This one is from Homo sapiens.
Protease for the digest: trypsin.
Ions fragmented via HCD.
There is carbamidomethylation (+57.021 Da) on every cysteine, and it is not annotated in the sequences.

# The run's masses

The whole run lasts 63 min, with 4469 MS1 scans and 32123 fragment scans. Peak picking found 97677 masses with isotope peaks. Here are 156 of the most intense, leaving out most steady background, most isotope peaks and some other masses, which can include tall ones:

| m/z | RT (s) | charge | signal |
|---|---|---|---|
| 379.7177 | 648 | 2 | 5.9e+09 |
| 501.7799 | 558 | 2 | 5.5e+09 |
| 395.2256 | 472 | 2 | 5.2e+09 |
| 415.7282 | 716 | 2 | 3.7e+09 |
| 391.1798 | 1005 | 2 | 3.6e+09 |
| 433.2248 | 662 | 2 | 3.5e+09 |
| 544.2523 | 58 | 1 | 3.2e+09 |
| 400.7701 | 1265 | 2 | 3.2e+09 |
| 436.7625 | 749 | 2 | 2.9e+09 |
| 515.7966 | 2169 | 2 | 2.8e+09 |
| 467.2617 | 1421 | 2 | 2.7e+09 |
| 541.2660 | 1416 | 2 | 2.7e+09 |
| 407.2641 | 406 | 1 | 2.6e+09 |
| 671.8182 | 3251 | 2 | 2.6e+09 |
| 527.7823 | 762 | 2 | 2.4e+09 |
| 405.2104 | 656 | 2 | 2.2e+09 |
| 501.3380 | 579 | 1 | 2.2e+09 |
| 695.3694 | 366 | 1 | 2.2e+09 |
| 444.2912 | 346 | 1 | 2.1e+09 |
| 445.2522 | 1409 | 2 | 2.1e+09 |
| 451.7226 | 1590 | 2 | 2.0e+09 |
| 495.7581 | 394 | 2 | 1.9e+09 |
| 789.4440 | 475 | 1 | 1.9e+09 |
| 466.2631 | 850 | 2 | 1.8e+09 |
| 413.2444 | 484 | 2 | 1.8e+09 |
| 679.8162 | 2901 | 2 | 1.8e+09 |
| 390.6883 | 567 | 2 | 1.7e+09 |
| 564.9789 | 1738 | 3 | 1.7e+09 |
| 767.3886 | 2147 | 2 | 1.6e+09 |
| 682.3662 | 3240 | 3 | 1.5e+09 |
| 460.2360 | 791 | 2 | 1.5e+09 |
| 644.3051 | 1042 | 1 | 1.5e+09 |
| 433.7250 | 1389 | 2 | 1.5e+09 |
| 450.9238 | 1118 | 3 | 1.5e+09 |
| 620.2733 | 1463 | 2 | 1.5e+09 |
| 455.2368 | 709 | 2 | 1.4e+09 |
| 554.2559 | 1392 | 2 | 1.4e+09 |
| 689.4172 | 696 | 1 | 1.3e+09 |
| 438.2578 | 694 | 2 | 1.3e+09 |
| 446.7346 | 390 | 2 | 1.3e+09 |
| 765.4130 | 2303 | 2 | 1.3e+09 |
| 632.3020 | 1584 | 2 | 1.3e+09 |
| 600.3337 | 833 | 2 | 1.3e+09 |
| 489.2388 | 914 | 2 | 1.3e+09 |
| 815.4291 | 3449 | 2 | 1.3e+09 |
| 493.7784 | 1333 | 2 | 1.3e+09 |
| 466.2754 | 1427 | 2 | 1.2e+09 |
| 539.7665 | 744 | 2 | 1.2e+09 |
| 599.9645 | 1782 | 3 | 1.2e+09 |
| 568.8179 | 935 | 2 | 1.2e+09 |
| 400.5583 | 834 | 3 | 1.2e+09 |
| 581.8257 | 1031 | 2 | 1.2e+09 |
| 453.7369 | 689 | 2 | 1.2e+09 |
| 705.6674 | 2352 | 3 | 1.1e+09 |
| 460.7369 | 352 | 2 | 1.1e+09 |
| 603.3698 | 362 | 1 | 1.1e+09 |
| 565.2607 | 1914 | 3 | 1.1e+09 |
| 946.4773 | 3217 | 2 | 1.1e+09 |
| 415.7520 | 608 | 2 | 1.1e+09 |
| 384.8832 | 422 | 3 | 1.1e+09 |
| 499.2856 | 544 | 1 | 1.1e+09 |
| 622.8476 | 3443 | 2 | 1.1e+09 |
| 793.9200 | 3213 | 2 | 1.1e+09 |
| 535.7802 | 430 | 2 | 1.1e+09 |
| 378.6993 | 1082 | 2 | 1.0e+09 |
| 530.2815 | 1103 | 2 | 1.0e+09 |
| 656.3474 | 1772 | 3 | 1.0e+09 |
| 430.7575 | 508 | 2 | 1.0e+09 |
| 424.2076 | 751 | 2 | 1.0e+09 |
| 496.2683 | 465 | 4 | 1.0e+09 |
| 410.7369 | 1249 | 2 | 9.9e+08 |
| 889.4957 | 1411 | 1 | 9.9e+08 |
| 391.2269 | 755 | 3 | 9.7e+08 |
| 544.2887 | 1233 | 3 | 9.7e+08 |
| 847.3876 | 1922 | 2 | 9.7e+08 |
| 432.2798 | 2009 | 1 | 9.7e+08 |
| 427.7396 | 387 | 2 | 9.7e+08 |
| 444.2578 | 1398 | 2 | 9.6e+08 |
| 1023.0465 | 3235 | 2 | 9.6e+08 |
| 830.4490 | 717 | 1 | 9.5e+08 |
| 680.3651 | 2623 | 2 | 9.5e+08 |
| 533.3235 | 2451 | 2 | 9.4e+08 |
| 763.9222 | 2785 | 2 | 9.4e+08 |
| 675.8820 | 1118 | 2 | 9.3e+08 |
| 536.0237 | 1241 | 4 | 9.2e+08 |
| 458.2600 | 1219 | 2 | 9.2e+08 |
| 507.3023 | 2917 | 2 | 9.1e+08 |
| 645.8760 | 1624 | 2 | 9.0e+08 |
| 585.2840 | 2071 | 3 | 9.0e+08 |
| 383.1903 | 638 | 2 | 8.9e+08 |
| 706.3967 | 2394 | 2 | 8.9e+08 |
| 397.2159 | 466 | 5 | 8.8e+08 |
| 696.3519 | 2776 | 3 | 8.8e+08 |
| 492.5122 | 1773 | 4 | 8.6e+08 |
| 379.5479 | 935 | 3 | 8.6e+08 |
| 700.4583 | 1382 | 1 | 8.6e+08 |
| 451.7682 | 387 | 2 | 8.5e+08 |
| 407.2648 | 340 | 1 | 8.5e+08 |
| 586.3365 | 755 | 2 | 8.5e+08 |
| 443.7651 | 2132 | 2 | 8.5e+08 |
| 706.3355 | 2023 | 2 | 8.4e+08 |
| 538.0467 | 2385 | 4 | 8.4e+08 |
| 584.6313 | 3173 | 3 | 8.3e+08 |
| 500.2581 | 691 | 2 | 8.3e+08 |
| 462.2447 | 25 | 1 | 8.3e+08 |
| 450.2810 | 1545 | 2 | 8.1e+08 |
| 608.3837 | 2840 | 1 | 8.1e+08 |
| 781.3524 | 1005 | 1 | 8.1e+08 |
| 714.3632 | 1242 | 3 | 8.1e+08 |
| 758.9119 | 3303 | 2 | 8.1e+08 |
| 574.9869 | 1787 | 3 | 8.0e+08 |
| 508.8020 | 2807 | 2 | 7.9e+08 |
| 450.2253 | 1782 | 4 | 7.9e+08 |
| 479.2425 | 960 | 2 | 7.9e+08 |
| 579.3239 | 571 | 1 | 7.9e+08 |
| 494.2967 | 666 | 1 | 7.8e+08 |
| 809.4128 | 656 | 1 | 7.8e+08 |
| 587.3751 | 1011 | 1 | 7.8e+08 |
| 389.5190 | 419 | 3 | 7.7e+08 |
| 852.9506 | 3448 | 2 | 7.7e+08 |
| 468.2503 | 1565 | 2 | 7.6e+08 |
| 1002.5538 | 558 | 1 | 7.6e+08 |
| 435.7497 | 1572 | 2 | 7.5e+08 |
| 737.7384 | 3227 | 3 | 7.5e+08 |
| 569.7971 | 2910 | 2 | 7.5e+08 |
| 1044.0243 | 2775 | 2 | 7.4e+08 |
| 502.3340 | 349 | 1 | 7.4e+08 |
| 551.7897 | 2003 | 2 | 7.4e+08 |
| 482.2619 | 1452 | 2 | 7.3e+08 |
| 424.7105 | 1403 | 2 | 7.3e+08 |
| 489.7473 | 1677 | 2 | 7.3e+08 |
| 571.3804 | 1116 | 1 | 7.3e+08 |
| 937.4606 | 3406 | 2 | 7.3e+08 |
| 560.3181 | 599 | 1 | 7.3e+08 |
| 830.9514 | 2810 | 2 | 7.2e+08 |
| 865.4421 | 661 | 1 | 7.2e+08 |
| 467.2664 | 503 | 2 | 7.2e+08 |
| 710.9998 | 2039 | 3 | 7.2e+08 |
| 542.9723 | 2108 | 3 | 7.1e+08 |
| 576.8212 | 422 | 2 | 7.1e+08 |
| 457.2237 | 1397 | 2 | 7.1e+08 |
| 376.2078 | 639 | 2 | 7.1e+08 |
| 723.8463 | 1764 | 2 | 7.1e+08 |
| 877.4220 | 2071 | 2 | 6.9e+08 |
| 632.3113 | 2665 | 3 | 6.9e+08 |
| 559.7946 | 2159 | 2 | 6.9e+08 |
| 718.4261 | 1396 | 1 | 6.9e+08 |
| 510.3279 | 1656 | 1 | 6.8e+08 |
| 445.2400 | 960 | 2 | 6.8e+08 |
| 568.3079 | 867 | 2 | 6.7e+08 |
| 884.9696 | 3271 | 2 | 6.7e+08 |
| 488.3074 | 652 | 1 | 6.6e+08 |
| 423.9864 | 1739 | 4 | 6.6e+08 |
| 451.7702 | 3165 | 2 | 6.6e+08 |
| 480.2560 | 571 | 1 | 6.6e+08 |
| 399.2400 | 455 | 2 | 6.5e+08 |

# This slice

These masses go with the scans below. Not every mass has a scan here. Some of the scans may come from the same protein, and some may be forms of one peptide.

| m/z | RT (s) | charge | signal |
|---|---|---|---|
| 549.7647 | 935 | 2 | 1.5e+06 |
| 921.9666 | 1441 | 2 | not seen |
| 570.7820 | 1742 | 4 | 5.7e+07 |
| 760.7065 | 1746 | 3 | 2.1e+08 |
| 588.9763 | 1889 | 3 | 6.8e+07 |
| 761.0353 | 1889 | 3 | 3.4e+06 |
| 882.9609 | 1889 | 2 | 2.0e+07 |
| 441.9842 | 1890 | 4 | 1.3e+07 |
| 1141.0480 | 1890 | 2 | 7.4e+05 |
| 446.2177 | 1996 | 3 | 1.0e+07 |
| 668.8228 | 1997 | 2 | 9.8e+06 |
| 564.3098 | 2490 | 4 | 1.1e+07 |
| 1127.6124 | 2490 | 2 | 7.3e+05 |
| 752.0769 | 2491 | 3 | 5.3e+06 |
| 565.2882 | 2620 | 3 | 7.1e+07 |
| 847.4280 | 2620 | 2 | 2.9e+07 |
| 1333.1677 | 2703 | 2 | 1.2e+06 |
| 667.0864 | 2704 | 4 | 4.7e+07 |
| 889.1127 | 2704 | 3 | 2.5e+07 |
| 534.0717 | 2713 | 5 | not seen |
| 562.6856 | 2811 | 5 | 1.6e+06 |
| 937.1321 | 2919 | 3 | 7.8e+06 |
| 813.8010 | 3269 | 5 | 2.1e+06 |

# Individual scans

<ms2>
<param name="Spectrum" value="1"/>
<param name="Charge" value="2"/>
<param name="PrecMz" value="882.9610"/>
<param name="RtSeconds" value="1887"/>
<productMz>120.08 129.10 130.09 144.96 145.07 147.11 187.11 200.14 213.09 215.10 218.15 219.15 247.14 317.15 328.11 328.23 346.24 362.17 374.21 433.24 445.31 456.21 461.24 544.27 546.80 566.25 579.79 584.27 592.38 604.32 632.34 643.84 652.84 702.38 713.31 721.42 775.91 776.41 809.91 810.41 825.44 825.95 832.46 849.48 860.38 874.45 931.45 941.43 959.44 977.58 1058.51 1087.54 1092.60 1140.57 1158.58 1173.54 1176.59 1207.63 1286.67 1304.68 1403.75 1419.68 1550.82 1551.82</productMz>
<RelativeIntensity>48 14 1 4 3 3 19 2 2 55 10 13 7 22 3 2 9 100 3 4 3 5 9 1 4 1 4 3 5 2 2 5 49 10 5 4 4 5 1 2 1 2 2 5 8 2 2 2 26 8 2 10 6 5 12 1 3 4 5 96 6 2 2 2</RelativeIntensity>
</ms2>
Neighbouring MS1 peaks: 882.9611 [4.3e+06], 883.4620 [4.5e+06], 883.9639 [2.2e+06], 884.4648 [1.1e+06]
Possible identities: {"DVFVPDDKQEFVKAK": "very strong, 99%"}
Peak assignments:
  120.08 Imm-F
  129.10 y1-H2O
  130.09 y1-NH3
  147.11 y1
  187.11 a2
  200.14 y2-H2O
  213.09 int. PD
  215.10 b2
  218.15 y2
  219.15 int. VF-CO
  247.14 int. VF
  328.11 int. PDD
  328.23 y3-H2O
  346.24 y3
  362.17 b3
  433.24 a4
  445.31 y4
  456.21 int. PDDK
  461.24 b4
  546.80 y9^2
  584.27 int. PDDKQ
  592.38 y5
  604.32 y10^2
  643.84 y11-H2O^2
  652.84 y11^2
  702.38 y12^2
  713.31 int. PDDKQE
  721.42 y6
  775.91 y13^2
  776.41 y13^2 M+1
  809.91 b14^2
  810.41 b14^2 M+1
  825.44 y14^2
  825.95 y14^2 M+1
  832.46 y7-NH3
  849.48 y7
  874.45 prec-NH3^2
  977.58 y8
  1092.60 y9
  1173.54 b10
  1207.63 y10
  1286.67 y11-H2O
  1304.68 y11
  1403.75 y12
  1419.68 b12
  1550.82 y13
  1551.82 y13 M+1

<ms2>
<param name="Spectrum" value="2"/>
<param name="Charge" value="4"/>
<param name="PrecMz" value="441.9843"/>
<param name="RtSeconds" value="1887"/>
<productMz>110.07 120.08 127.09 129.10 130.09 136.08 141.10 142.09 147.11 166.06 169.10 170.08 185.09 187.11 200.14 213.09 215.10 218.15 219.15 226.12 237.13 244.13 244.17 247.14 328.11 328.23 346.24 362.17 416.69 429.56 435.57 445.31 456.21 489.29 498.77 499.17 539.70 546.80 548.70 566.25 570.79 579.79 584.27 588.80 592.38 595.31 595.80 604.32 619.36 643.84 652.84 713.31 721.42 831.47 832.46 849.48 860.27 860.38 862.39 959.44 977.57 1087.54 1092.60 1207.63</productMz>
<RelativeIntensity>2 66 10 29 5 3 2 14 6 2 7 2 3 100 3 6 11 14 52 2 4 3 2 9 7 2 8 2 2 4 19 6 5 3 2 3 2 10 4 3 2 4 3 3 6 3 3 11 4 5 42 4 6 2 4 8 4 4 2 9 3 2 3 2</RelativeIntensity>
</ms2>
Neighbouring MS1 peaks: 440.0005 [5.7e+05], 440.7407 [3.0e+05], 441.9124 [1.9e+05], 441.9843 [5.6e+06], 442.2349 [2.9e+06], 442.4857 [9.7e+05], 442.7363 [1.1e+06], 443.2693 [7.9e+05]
The same neutral mass as scan 1, in a different charge state and at about the same time. Shared peaks include that scan's y6, y7, y8, y9, y9^2, y10, y10^2 and y11^2.
Possible identities: {"DVFVPDDKQEFVKAK": "very strong, 99%"}
Peak assignments:
  120.08 Imm-F
  129.10 y1-H2O
  130.09 y1-NH3
  147.11 y1
  185.09 int. PD-CO
  187.11 a2
  200.14 y2-H2O
  213.09 int. PD
  215.10 b2
  218.15 y2
  219.15 int. VF-CO
  244.13 int. DK
  247.14 int. VF
  328.11 int. PDD
  328.23 y3-H2O
  346.24 y3
  362.17 b3
  435.57 y11^3
  445.31 y4
  456.21 int. PDDK
  489.29 y8^2
  546.80 y9^2
  584.27 int. PDDKQ
  592.38 y5
  595.31 y10-H2O^2
  595.80 y10-NH3^2
  604.32 y10^2
  643.84 y11-H2O^2
  652.84 y11^2
  713.31 int. PDDKQE
  721.42 y6
  831.47 y7-H2O
  832.46 y7-NH3
  849.48 y7
  977.57 y8
  1092.60 y9
  1207.63 y10

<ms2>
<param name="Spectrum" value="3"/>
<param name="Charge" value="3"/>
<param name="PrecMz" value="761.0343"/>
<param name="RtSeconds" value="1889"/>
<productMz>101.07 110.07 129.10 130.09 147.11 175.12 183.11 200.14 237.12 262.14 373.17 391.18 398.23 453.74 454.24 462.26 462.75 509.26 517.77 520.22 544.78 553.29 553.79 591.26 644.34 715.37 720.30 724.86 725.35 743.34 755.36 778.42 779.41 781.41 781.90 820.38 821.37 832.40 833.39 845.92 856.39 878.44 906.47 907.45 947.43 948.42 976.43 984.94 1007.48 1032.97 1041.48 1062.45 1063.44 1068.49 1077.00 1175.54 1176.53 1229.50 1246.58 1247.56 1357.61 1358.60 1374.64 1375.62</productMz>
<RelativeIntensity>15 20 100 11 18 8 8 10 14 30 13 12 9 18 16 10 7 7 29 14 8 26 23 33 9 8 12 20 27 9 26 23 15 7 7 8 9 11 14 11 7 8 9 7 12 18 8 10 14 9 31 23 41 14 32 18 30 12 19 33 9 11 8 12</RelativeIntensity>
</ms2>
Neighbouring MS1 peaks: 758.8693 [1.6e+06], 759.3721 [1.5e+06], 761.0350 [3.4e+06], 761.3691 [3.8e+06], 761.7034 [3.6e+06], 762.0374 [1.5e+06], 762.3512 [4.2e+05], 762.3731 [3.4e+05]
Possible identities: {"KALQEAHQQALDDLQ[Deamidated]AEEDK": "very strong, 98%"}
Peak assignments:
  101.07 Imm-Q
  110.07 Imm-H
  129.10 y1-H2O
  130.09 y1-NH3
  147.11 y1
  183.11 b2-NH3
  200.14 b2
  262.14 y2
  373.17 y3-H2O
  391.18 y3
  453.74 b8^2
  509.26 b9-NH3^2
  517.77 b9^2
  520.22 y4
  544.78 b10-NH3^2
  553.29 b10^2
  591.26 y5
  720.30 y6
  724.86 b13^2
  725.35 b13^2 M+1
  743.34 y13-H2O^2
  755.36 prec-NH3^3
  778.42 b7
  781.41 b14^2
  833.39 y7
  845.92 b15^2
  856.39 y15^2
  906.47 b8
  948.42 y8
  976.43 y17-NH3^2
  984.94 y17^2
  1032.97 y18-NH3^2
  1041.48 y18^2
  1063.44 y9
  1068.49 y19-NH3^2
  1077.00 y19^2
  1176.53 y10
  1247.56 y11
  1357.61 y12-H2O
  1358.60 y12-NH3
  1375.62 y12

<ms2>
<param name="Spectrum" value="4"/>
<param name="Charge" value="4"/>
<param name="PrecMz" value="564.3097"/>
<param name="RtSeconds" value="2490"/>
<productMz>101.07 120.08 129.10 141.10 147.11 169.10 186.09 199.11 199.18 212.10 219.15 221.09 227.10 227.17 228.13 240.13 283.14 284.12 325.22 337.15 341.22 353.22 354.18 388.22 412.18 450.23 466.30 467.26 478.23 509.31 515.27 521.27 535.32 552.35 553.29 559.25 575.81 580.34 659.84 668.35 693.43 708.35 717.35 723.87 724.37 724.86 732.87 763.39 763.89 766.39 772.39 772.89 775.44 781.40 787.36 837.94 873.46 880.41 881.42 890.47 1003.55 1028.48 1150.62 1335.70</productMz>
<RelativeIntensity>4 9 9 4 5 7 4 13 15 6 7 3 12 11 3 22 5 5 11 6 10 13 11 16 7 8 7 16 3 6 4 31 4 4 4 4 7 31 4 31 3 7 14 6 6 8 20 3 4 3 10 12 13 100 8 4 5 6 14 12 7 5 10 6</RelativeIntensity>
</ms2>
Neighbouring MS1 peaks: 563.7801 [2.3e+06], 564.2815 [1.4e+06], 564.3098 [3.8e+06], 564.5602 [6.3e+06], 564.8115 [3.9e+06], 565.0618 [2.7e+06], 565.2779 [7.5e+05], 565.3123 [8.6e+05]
Possible identities: {"ILNPAAIPEGQFIDSRKGAEK": "very strong, 99%"}
Peak assignments:
  101.07 Imm-Q
  120.08 Imm-F
  129.10 y1-H2O
  141.10 int. PA-CO
  147.11 y1
  169.10 int. PA
  186.09 int. GQ
  199.11 int. PE-CO
  199.18 a2
  212.10 int. NP
  227.10 int. PE
  227.17 b2
  228.13 int. LN
  240.13 int. PAA
  283.14 int. NPA
  284.12 int. PEG
  341.22 b3
  353.22 int. PAAI
  354.18 int. NPAA
  388.22 y7^2
  412.18 int. PEGQ
  509.31 b5
  521.27 y14^3
  552.35 a6
  559.25 int. PEGQF
  575.81 y10^2
  580.34 b6
  659.84 y12-NH3^2
  668.35 y12^2
  693.43 b7
  723.87 y13-H2O^2
  724.37 y13-H2O^2 M+1
  732.87 y13^2
  772.39 y14-H2O^2
  772.89 y14-NH3^2
  775.44 y7
  781.40 y14^2
  837.94 y15^2
  873.46 y16^2
  890.47 y8
  1003.55 y9
  1150.62 y10
  1335.70 y12

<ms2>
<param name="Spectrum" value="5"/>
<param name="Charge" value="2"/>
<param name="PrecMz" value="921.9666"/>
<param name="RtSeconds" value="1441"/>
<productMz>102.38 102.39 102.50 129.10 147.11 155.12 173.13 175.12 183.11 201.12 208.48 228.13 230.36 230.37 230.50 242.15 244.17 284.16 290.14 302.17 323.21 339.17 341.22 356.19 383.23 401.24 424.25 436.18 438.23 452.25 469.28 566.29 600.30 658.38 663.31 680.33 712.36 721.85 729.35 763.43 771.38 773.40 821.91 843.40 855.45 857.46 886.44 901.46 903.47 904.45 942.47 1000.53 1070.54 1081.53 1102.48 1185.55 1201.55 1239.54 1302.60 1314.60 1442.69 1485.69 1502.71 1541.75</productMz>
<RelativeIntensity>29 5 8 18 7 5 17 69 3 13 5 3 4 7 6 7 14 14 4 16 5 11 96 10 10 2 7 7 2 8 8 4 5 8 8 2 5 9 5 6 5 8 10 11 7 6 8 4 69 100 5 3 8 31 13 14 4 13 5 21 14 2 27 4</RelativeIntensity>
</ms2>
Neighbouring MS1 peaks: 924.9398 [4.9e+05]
Possible identities: {"TVTVKEDQVMQ[Deamidated]QNPPK": "weak, 40%", "TVTVKEDQVMQQN[Deamidated]PPK": "very weak, 30%", "TVTVKEDQVMQQ[Deamidated]NPPK": "very weak, 25%"}
Peak assignments under the best match:
  129.10 y1-H2O
  147.11 y1
  173.13 a2
  183.11 b2-H2O
  201.12 b2
  228.13 int. QV
  244.17 y2
  284.16 b3-H2O
  302.17 b3
  323.21 y3-H2O
  341.22 y3
  383.23 b4-H2O
  401.24 b4
  438.23 y4-NH3
  566.29 b10^2
  658.38 b6
  712.36 y6
  721.85 y12^2
  771.38 y13^2
  773.40 b7
  821.91 y14^2
  843.40 y7
  901.46 b8
  942.47 y8
  1000.53 b9
  1070.54 y9
  1185.55 y10
  1314.60 y11
  1442.69 y12
  1485.69 b13-NH3
  1502.71 b13
  1541.75 y13

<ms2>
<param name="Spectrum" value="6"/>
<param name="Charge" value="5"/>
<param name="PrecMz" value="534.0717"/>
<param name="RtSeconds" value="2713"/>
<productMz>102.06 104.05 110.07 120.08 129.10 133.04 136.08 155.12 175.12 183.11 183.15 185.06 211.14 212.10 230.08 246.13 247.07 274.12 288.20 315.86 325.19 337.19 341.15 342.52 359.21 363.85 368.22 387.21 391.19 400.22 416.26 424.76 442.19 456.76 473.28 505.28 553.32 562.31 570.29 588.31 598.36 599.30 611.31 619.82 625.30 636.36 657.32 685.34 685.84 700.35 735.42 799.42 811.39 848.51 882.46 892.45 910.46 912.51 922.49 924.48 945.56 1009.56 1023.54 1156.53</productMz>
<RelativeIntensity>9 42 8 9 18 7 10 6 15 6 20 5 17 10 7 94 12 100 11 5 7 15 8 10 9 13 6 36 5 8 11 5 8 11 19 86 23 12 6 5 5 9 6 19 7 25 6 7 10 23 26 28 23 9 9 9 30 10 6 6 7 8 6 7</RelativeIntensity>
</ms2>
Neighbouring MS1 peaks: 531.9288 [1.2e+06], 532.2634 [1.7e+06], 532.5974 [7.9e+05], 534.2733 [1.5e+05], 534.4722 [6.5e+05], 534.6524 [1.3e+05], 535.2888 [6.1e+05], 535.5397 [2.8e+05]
Possible identities: {"CIIPNETKSPGVMDNPLVM[Oxidation]HQLR selected as M+1": "very strong, 99%"}
Peak assignments:
  102.06 Imm-E
  104.05 Imm-M
  110.07 Imm-H
  133.04 a1
  175.12 y1
  183.15 int. IP-CO
  211.14 int. IP
  212.10 int. PN
  230.08 int. DN
  246.13 a2
  247.07 int. MD
  274.12 b2
  288.20 y2
  325.19 int. IPN
  337.19 y8^3
  341.15 int. PNE
  359.21 a3
  368.22 y6-CH4SO^2
  387.21 b3
  400.22 y6^2
  416.26 y3
  424.76 y7-CH4SO^2
  442.19 int. PNET
  456.76 y7^2
  473.28 y8-CH4SO^2
  505.28 y8^2
  553.32 y4
  562.31 y9^2
  570.29 int. PNETK
  599.30 b11^2
  611.31 y10-NH3^2
  619.82 y10^2
  636.36 y5-CH4SO
  657.32 int. PNETKS
  685.34 y11^2
  685.84 y11^2 M+1
  700.35 y5
  735.42 y6-CH4SO
  799.42 y6
  848.51 y7-CH4SO
  910.46 y16-H2O^2
  912.51 y7
  945.56 y8-CH4SO
  1009.56 y8

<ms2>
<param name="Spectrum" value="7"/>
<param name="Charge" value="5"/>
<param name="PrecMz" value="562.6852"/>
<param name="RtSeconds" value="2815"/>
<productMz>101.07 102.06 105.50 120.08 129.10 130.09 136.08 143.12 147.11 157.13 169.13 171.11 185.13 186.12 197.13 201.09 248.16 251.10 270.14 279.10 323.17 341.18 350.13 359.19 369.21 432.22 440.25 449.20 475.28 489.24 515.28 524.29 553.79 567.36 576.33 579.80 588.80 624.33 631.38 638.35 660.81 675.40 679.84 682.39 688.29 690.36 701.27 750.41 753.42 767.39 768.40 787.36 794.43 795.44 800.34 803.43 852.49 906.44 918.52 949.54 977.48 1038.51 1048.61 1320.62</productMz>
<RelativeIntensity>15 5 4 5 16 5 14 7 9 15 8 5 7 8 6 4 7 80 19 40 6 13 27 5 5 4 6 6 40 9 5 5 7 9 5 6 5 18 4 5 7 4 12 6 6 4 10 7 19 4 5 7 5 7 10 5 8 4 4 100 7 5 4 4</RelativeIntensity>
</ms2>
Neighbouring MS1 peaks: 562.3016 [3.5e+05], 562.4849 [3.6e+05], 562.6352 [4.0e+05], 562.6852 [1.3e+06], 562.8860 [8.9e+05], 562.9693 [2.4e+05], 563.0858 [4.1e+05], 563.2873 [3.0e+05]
Possible identities: {"ALQEAHQQALDDLQAEEDKVNTLTK selected as M+1": "very strong, 98%"}
Peak assignments:
  101.07 Imm-Q
  102.06 Imm-E
  129.10 y1-H2O
  130.09 y1-NH3
  147.11 y1
  157.13 a2
  185.13 b2
  248.16 y2
  489.24 b9^2
  515.28 y9-H2O^2
  524.29 y9^2
  576.33 y5
  579.80 y10-H2O^2
  588.80 y10^2
  624.33 y11^2
  660.81 b12^2
  675.40 y6
  679.84 y12-NH3^2
  906.44 b8
  918.52 y8
  977.48 b9
  1320.62 b12

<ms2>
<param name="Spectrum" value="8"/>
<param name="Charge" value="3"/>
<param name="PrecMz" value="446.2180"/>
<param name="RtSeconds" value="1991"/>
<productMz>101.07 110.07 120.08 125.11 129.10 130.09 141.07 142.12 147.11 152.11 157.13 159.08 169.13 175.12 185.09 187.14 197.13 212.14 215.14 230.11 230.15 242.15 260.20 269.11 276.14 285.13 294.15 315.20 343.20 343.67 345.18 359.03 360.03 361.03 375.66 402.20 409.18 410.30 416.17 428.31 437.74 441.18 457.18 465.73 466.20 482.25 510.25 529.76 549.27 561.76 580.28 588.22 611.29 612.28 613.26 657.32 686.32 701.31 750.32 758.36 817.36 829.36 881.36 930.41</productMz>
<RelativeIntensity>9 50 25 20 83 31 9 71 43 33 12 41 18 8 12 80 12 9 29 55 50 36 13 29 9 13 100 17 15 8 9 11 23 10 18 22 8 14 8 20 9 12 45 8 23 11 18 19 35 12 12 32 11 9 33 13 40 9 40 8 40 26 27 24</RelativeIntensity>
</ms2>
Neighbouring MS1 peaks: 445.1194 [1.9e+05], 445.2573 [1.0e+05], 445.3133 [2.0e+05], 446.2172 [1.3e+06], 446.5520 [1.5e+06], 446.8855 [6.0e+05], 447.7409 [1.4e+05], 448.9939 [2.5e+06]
Possible identities: {"LTGAIMHFGN[Deamidated]M[Oxidation]K": "very strong, 99%"}
Peak assignments:
  110.07 Imm-H
  120.08 Imm-F
  129.10 y1-H2O
  130.09 y1-NH3
  147.11 y1
  187.14 a2
  197.13 b2-H2O
  215.14 b2
  230.11 int. TGA
  230.15 y2-CH4SO
  242.15 int. GAI
  276.14 y2-H2O
  294.15 y2
  315.20 a4
  343.20 b4
  343.67 y6-CH4SO^2
  345.18 y3-CH4SO
  375.66 y6^2
  402.20 y4-CH4SO
  416.17 int. MHF
  441.18 y7^2
  457.18 int. HFGN[Deamidated]
  466.20 y4
  529.76 y10-CH4SO^2
  549.27 y5-CH4SO
  561.76 y10^2
  580.28 y11-CH4SO^2
  612.28 y11^2
  613.26 y5
  686.32 y6-CH4SO
  750.32 y6
  817.36 y7-CH4SO
  881.36 y7

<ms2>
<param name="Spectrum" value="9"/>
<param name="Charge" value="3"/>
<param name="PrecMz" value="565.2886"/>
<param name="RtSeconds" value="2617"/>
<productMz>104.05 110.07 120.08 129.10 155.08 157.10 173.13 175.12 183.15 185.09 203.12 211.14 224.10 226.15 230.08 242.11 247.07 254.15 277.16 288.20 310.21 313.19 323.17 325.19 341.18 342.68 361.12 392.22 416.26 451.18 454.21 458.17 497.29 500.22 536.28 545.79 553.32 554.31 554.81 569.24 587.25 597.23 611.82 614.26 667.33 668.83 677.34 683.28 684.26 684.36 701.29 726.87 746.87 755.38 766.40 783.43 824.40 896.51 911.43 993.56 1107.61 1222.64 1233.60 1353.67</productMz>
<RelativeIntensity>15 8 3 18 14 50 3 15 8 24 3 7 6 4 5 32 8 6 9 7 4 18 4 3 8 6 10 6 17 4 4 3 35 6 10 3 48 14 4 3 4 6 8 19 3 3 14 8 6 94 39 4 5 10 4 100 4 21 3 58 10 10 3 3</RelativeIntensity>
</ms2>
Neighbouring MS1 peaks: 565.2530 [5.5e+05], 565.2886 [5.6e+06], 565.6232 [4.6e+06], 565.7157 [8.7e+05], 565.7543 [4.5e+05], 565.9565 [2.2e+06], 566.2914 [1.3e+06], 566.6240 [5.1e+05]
Possible identities: {"SPGVMDNPLVMHQLR": "very strong, 99%"}
Peak assignments:
  104.05 Imm-M
  110.07 Imm-H
  155.08 int. PG
  157.10 a2
  175.12 y1
  183.15 int. PL-CO
  185.09 b2
  211.14 int. PL
  224.10 b3-H2O
  230.08 int. DN
  242.11 b3
  247.07 int. MD
  254.15 int. PGV
  277.16 y4^2
  288.20 y2
  310.21 int. PLV
  313.19 a4
  323.17 b4-H2O
  325.19 int. NPL
  341.18 b4
  342.68 y5^2
  361.12 int. MDN
  392.22 y6^2
  416.26 y3
  454.21 b5-H2O
  458.17 int. MDNP
  497.29 y8^2
  500.22 int. PGVMD
  536.28 y14^3
  545.79 y9-NH3^2
  553.32 y4
  554.31 y9^2
  569.24 b6-H2O
  587.25 b6
  611.82 y10^2
  614.26 int. PGVMDN
  667.33 y5-NH3
  668.83 y11-NH3^2
  677.34 y11^2
  683.28 b7-H2O
  684.26 b7-NH3
  684.36 y5
  701.29 b7
  726.87 y12^2
  746.87 y13-NH3^2
  755.38 y13^2
  766.40 y6-NH3
  783.43 y6
  896.51 y7
  911.43 b9
  993.56 y8
  1107.61 y9
  1222.64 y10
  1353.67 y11

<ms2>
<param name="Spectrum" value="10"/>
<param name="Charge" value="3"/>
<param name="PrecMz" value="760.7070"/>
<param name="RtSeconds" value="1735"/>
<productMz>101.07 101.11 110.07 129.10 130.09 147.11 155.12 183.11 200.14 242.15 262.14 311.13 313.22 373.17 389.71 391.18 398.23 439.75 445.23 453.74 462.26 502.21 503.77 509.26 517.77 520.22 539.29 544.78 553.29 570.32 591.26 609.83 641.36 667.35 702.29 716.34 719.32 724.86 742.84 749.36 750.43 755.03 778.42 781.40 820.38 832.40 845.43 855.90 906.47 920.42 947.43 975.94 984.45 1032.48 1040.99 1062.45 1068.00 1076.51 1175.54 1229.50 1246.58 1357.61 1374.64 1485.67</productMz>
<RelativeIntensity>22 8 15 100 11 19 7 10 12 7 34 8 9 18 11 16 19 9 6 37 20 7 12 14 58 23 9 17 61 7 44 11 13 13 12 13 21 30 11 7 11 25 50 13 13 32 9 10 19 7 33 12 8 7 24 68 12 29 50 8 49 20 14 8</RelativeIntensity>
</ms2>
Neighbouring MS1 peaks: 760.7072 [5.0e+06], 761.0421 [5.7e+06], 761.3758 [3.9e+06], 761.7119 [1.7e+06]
Against scan 3, this peptide measures about 0.98 Da lighter. The peaks in common include scan 3's b10^2, b13^2, b14^2, y1, y2, y3, y4 and y5. Moved by the same mass, divided by the ion's charge: that scan's b15^2 to 845.43, y6 to 719.32, y7 to 832.40, y8 to 947.43, y9 to 1062.45.
Possible identities: {"KALQEAHQQALDDLQAEEDK": "very strong, 99%"}
Peak assignments:
  101.07 Imm-Q
  101.11 a1
  110.07 Imm-H
  129.10 y1-H2O
  130.09 y1-NH3
  147.11 y1
  183.11 b2-NH3
  200.14 b2
  242.15 int. LQ
  262.14 y2
  313.22 b3
  373.17 y3-H2O
  389.71 b7^2
  391.18 y3
  445.23 b8-NH3^2
  453.74 b8^2
  502.21 y4-H2O
  509.26 b9-NH3^2
  517.77 b9^2
  520.22 y4
  544.78 b10-NH3^2
  553.29 b10^2
  570.32 b5
  591.26 y5
  609.83 b11^2
  641.36 b6
  667.35 b12^2
  702.29 y6-NH3
  716.34 b13-NH3^2
  719.32 y6
  724.86 b13^2
  742.84 y13-H2O^2
  750.43 a7
  755.03 prec-NH3^3
  778.42 b7
  781.40 b14^2
  820.38 y14^2
  832.40 y7
  845.43 b15^2
  855.90 y15^2
  906.47 b8
  920.42 y16^2
  947.43 y8
  975.94 y17-NH3^2
  984.45 y17^2
  1032.48 y18-NH3^2
  1040.99 y18^2
  1062.45 y9
  1068.00 y19-NH3^2
  1076.51 y19^2
  1175.54 y10
  1246.58 y11
  1357.61 y12-NH3
  1374.64 y12
  1485.67 y13-NH3

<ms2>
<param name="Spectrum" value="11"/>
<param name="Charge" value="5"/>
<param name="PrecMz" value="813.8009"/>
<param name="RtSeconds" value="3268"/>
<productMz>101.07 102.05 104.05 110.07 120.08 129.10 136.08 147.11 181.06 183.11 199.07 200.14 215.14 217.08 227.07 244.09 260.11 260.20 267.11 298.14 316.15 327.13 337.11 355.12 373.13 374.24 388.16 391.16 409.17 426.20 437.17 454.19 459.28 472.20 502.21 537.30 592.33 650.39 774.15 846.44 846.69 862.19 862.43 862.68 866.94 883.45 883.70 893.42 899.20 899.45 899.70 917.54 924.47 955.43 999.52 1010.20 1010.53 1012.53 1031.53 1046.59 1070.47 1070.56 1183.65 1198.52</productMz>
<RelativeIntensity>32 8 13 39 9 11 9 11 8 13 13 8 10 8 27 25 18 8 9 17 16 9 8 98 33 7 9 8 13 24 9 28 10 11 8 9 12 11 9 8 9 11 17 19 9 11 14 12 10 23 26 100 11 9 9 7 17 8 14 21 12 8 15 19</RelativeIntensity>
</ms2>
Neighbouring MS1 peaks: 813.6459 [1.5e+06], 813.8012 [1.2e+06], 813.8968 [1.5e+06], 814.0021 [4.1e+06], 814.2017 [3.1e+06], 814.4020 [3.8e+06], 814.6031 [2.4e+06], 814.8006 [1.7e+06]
Possible identities: {"EDQVMQQNPPKFDKIEDM[Oxidation]AM[Oxidation]LTFLHEPAVLYNLK": "weak, 45%", "EDQVM[Oxidation]QQNPPKFDKIEDMAM[Oxidation]LTFLHEPAVLYNLK": "very weak, 20%", "EDQVM[Oxidation]QQNPPKFDKIEDM[Oxidation]AMLTFLHEPAVLYNLK": "very weak, 20%"}
Peak assignments under the best match:
  101.07 Imm-Q
  102.05 a1
  104.05 Imm-M
  110.07 Imm-H
  120.08 Imm-F
  129.10 y1-H2O
  136.08 Imm-Y
  147.11 y1
  215.14 int. LT
  217.08 a2
  227.07 b2-H2O
  244.09 int. DQ
  260.11 int. MQ
  260.20 y2
  267.11 int. HE
  298.14 int. EPA
  355.12 b3-H2O
  373.13 b3
  374.24 y3
  388.16 int. MQQ
  454.19 b4-H2O
  459.28 y8^2
  472.20 b4
  502.21 int. MQQN
  537.30 y4
  592.33 y10^2
  650.39 y5
  917.54 y8
  1031.53 y26^3
  1046.59 y9
  1183.65 y10

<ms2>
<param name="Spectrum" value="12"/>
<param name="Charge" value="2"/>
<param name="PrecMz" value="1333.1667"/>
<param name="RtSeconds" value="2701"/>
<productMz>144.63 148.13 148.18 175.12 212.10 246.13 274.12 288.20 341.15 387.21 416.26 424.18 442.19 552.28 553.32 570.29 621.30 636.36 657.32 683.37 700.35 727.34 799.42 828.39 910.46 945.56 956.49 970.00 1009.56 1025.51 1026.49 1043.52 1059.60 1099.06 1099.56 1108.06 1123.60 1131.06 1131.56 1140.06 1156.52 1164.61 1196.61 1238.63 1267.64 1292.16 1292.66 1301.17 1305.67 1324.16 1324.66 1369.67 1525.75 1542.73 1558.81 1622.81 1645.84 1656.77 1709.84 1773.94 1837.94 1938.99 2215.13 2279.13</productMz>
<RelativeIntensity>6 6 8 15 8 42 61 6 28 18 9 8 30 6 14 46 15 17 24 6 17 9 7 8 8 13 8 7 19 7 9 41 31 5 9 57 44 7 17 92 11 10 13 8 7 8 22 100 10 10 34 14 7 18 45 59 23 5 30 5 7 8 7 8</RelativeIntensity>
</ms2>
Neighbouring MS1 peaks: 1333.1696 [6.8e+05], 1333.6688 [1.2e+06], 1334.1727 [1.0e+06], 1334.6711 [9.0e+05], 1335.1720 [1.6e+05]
Relative to scan 9, the neutral mass is about 971.47 Da heavier. The peaks in common include scan 9's y1, y2, y3 and y4.
Possible identities: {"CIIPNETKSPGVMDNPLVM[Oxidation]HQLR": "very strong, 99%"}
Peak assignments:
  175.12 y1
  212.10 int. PN
  246.13 a2
  274.12 b2
  288.20 y2
  341.15 int. PNE
  387.21 b3
  416.26 y3
  442.19 int. PNET
  553.32 y4
  570.29 int. PNETK
  636.36 y5-CH4SO
  657.32 int. PNETKS
  700.35 y5
  727.34 b6
  799.42 y6
  828.39 b7
  910.46 y16-H2O^2
  945.56 y8-CH4SO
  956.49 b8
  970.00 y17^2
  1009.56 y8
  1025.51 b9-H2O
  1026.49 b9-NH3
  1043.52 b9
  1059.60 y9-CH4SO
  1108.06 y20-CH4SO^2
  1123.60 y9
  1131.06 y20-H2O^2
  1131.56 y20-NH3^2
  1140.06 y20^2
  1164.61 y21-CH4SO^2
  1196.61 y21^2
  1238.63 y10
  1301.17 prec-CH4SO^2
  1305.67 y11-CH4SO
  1324.16 prec-H2O^2
  1324.66 prec-NH3^2
  1369.67 y11
  1525.75 y13
  1542.73 b14
  1558.81 y14-CH4SO
  1622.81 y14
  1645.84 y15-CH4SO
  1656.77 b15
  1709.84 y15
  1773.94 y16-CH4SO
  1837.94 y16
  1938.99 y17
  2215.13 y20-CH4SO
  2279.13 y20

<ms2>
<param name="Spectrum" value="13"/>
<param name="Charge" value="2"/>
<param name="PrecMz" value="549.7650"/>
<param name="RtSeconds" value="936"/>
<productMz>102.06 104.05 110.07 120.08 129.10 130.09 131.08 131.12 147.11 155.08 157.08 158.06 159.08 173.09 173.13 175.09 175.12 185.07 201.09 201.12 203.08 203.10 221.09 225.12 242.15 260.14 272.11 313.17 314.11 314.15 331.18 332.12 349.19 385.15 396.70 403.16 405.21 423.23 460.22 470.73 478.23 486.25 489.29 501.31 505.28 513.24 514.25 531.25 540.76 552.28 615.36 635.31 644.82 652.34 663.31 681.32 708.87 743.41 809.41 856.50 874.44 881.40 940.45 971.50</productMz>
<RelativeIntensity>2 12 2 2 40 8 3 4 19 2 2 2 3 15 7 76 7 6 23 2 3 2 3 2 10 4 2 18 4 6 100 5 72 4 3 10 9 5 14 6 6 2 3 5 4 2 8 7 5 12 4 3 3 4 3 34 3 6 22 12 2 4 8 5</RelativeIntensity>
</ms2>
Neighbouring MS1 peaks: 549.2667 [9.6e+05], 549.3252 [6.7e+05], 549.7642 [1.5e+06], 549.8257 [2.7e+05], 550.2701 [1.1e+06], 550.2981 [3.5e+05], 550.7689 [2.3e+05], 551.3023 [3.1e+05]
Possible identities: {"ASMKEEFTR": "very strong, 99%"}
Peak assignments:
  102.06 Imm-E
  104.05 Imm-M
  120.08 Imm-F
  131.08 a2
  159.08 b2
  175.12 y1
  272.11 b3-H2O
  396.70 y6-NH3^2
  405.21 y6^2
  423.23 y3
  470.73 y7^2
  514.25 y8^2
  540.76 prec-H2O^2
  552.28 y4
  663.31 y5-H2O
  681.32 y5
  809.41 y6
  940.45 y7

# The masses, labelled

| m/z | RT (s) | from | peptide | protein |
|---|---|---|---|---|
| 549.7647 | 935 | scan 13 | ASMKEEFTR | MYH7 |
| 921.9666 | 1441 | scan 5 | TVTVKEDQVMQ[Deamidated]QNPPK (site uncertain) | MYH7 |
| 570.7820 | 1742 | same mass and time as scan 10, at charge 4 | KALQEAHQQALDDLQAEEDK | MYH7 (or a close relative) |
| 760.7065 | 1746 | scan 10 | KALQEAHQQALDDLQAEEDK | MYH7 (or a close relative) |
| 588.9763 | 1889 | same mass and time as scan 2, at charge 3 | DVFVPDDKQEFVKAK | MYH7 |
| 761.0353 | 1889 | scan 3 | KALQEAHQQALDDLQ[Deamidated]AEEDK | MYH7 (or a close relative) |
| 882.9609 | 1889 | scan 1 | DVFVPDDKQEFVKAK | MYH7 |
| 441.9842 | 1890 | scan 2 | DVFVPDDKQEFVKAK | MYH7 |
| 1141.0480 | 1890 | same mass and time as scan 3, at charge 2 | KALQEAHQQALDDLQ[Deamidated]AEEDK | MYH7 (or a close relative) |
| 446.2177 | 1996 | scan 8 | LTGAIMHFGN[Deamidated]M[Oxidation]K | MYH7 (or a close relative) |
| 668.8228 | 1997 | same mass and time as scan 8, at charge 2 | LTGAIMHFGN[Deamidated]M[Oxidation]K | MYH7 (or a close relative) |
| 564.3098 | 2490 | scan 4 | ILNPAAIPEGQFIDSRKGAEK | MYH7 |
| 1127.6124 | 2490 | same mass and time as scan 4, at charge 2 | ILNPAAIPEGQFIDSRKGAEK | MYH7 |
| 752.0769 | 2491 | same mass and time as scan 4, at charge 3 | ILNPAAIPEGQFIDSRKGAEK | MYH7 |
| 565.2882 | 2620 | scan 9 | SPGVMDNPLVMHQLR | MYH7 |
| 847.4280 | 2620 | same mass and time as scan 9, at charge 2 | SPGVMDNPLVMHQLR | MYH7 |
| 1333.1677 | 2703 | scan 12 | CIIPNETKSPGVMDNPLVM[Oxidation]HQLR | MYH7 |
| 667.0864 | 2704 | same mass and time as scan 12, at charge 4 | CIIPNETKSPGVMDNPLVM[Oxidation]HQLR | MYH7 |
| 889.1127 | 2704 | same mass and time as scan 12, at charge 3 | CIIPNETKSPGVMDNPLVM[Oxidation]HQLR | MYH7 |
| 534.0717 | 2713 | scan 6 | CIIPNETKSPGVMDNPLVM[Oxidation]HQLR selected as M+1 | MYH7 |
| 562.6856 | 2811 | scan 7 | ALQEAHQQALDDLQAEEDKVNTLTK selected as M+1 | MYH7 |
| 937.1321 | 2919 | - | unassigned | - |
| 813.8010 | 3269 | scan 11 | EDQVMQQNPPKFDKIEDM[Oxidation]AM[Oxidation]LTFLHEPAVLYNLK (site uncertain) | MYH7 |

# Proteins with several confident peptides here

- Scans 1, 2, 3, 4, 5, 6, 7, 8, 9, 10, 11, 12 and 13: 10 peptides of Myosin-7 (MYH7, P12883). These scans cover residues 36-50, 68-106, 352-363, 672-694, 724-744, 850-858 and 997-1022 of its 1935 residues. 2 of the peptides could also come from a close relative.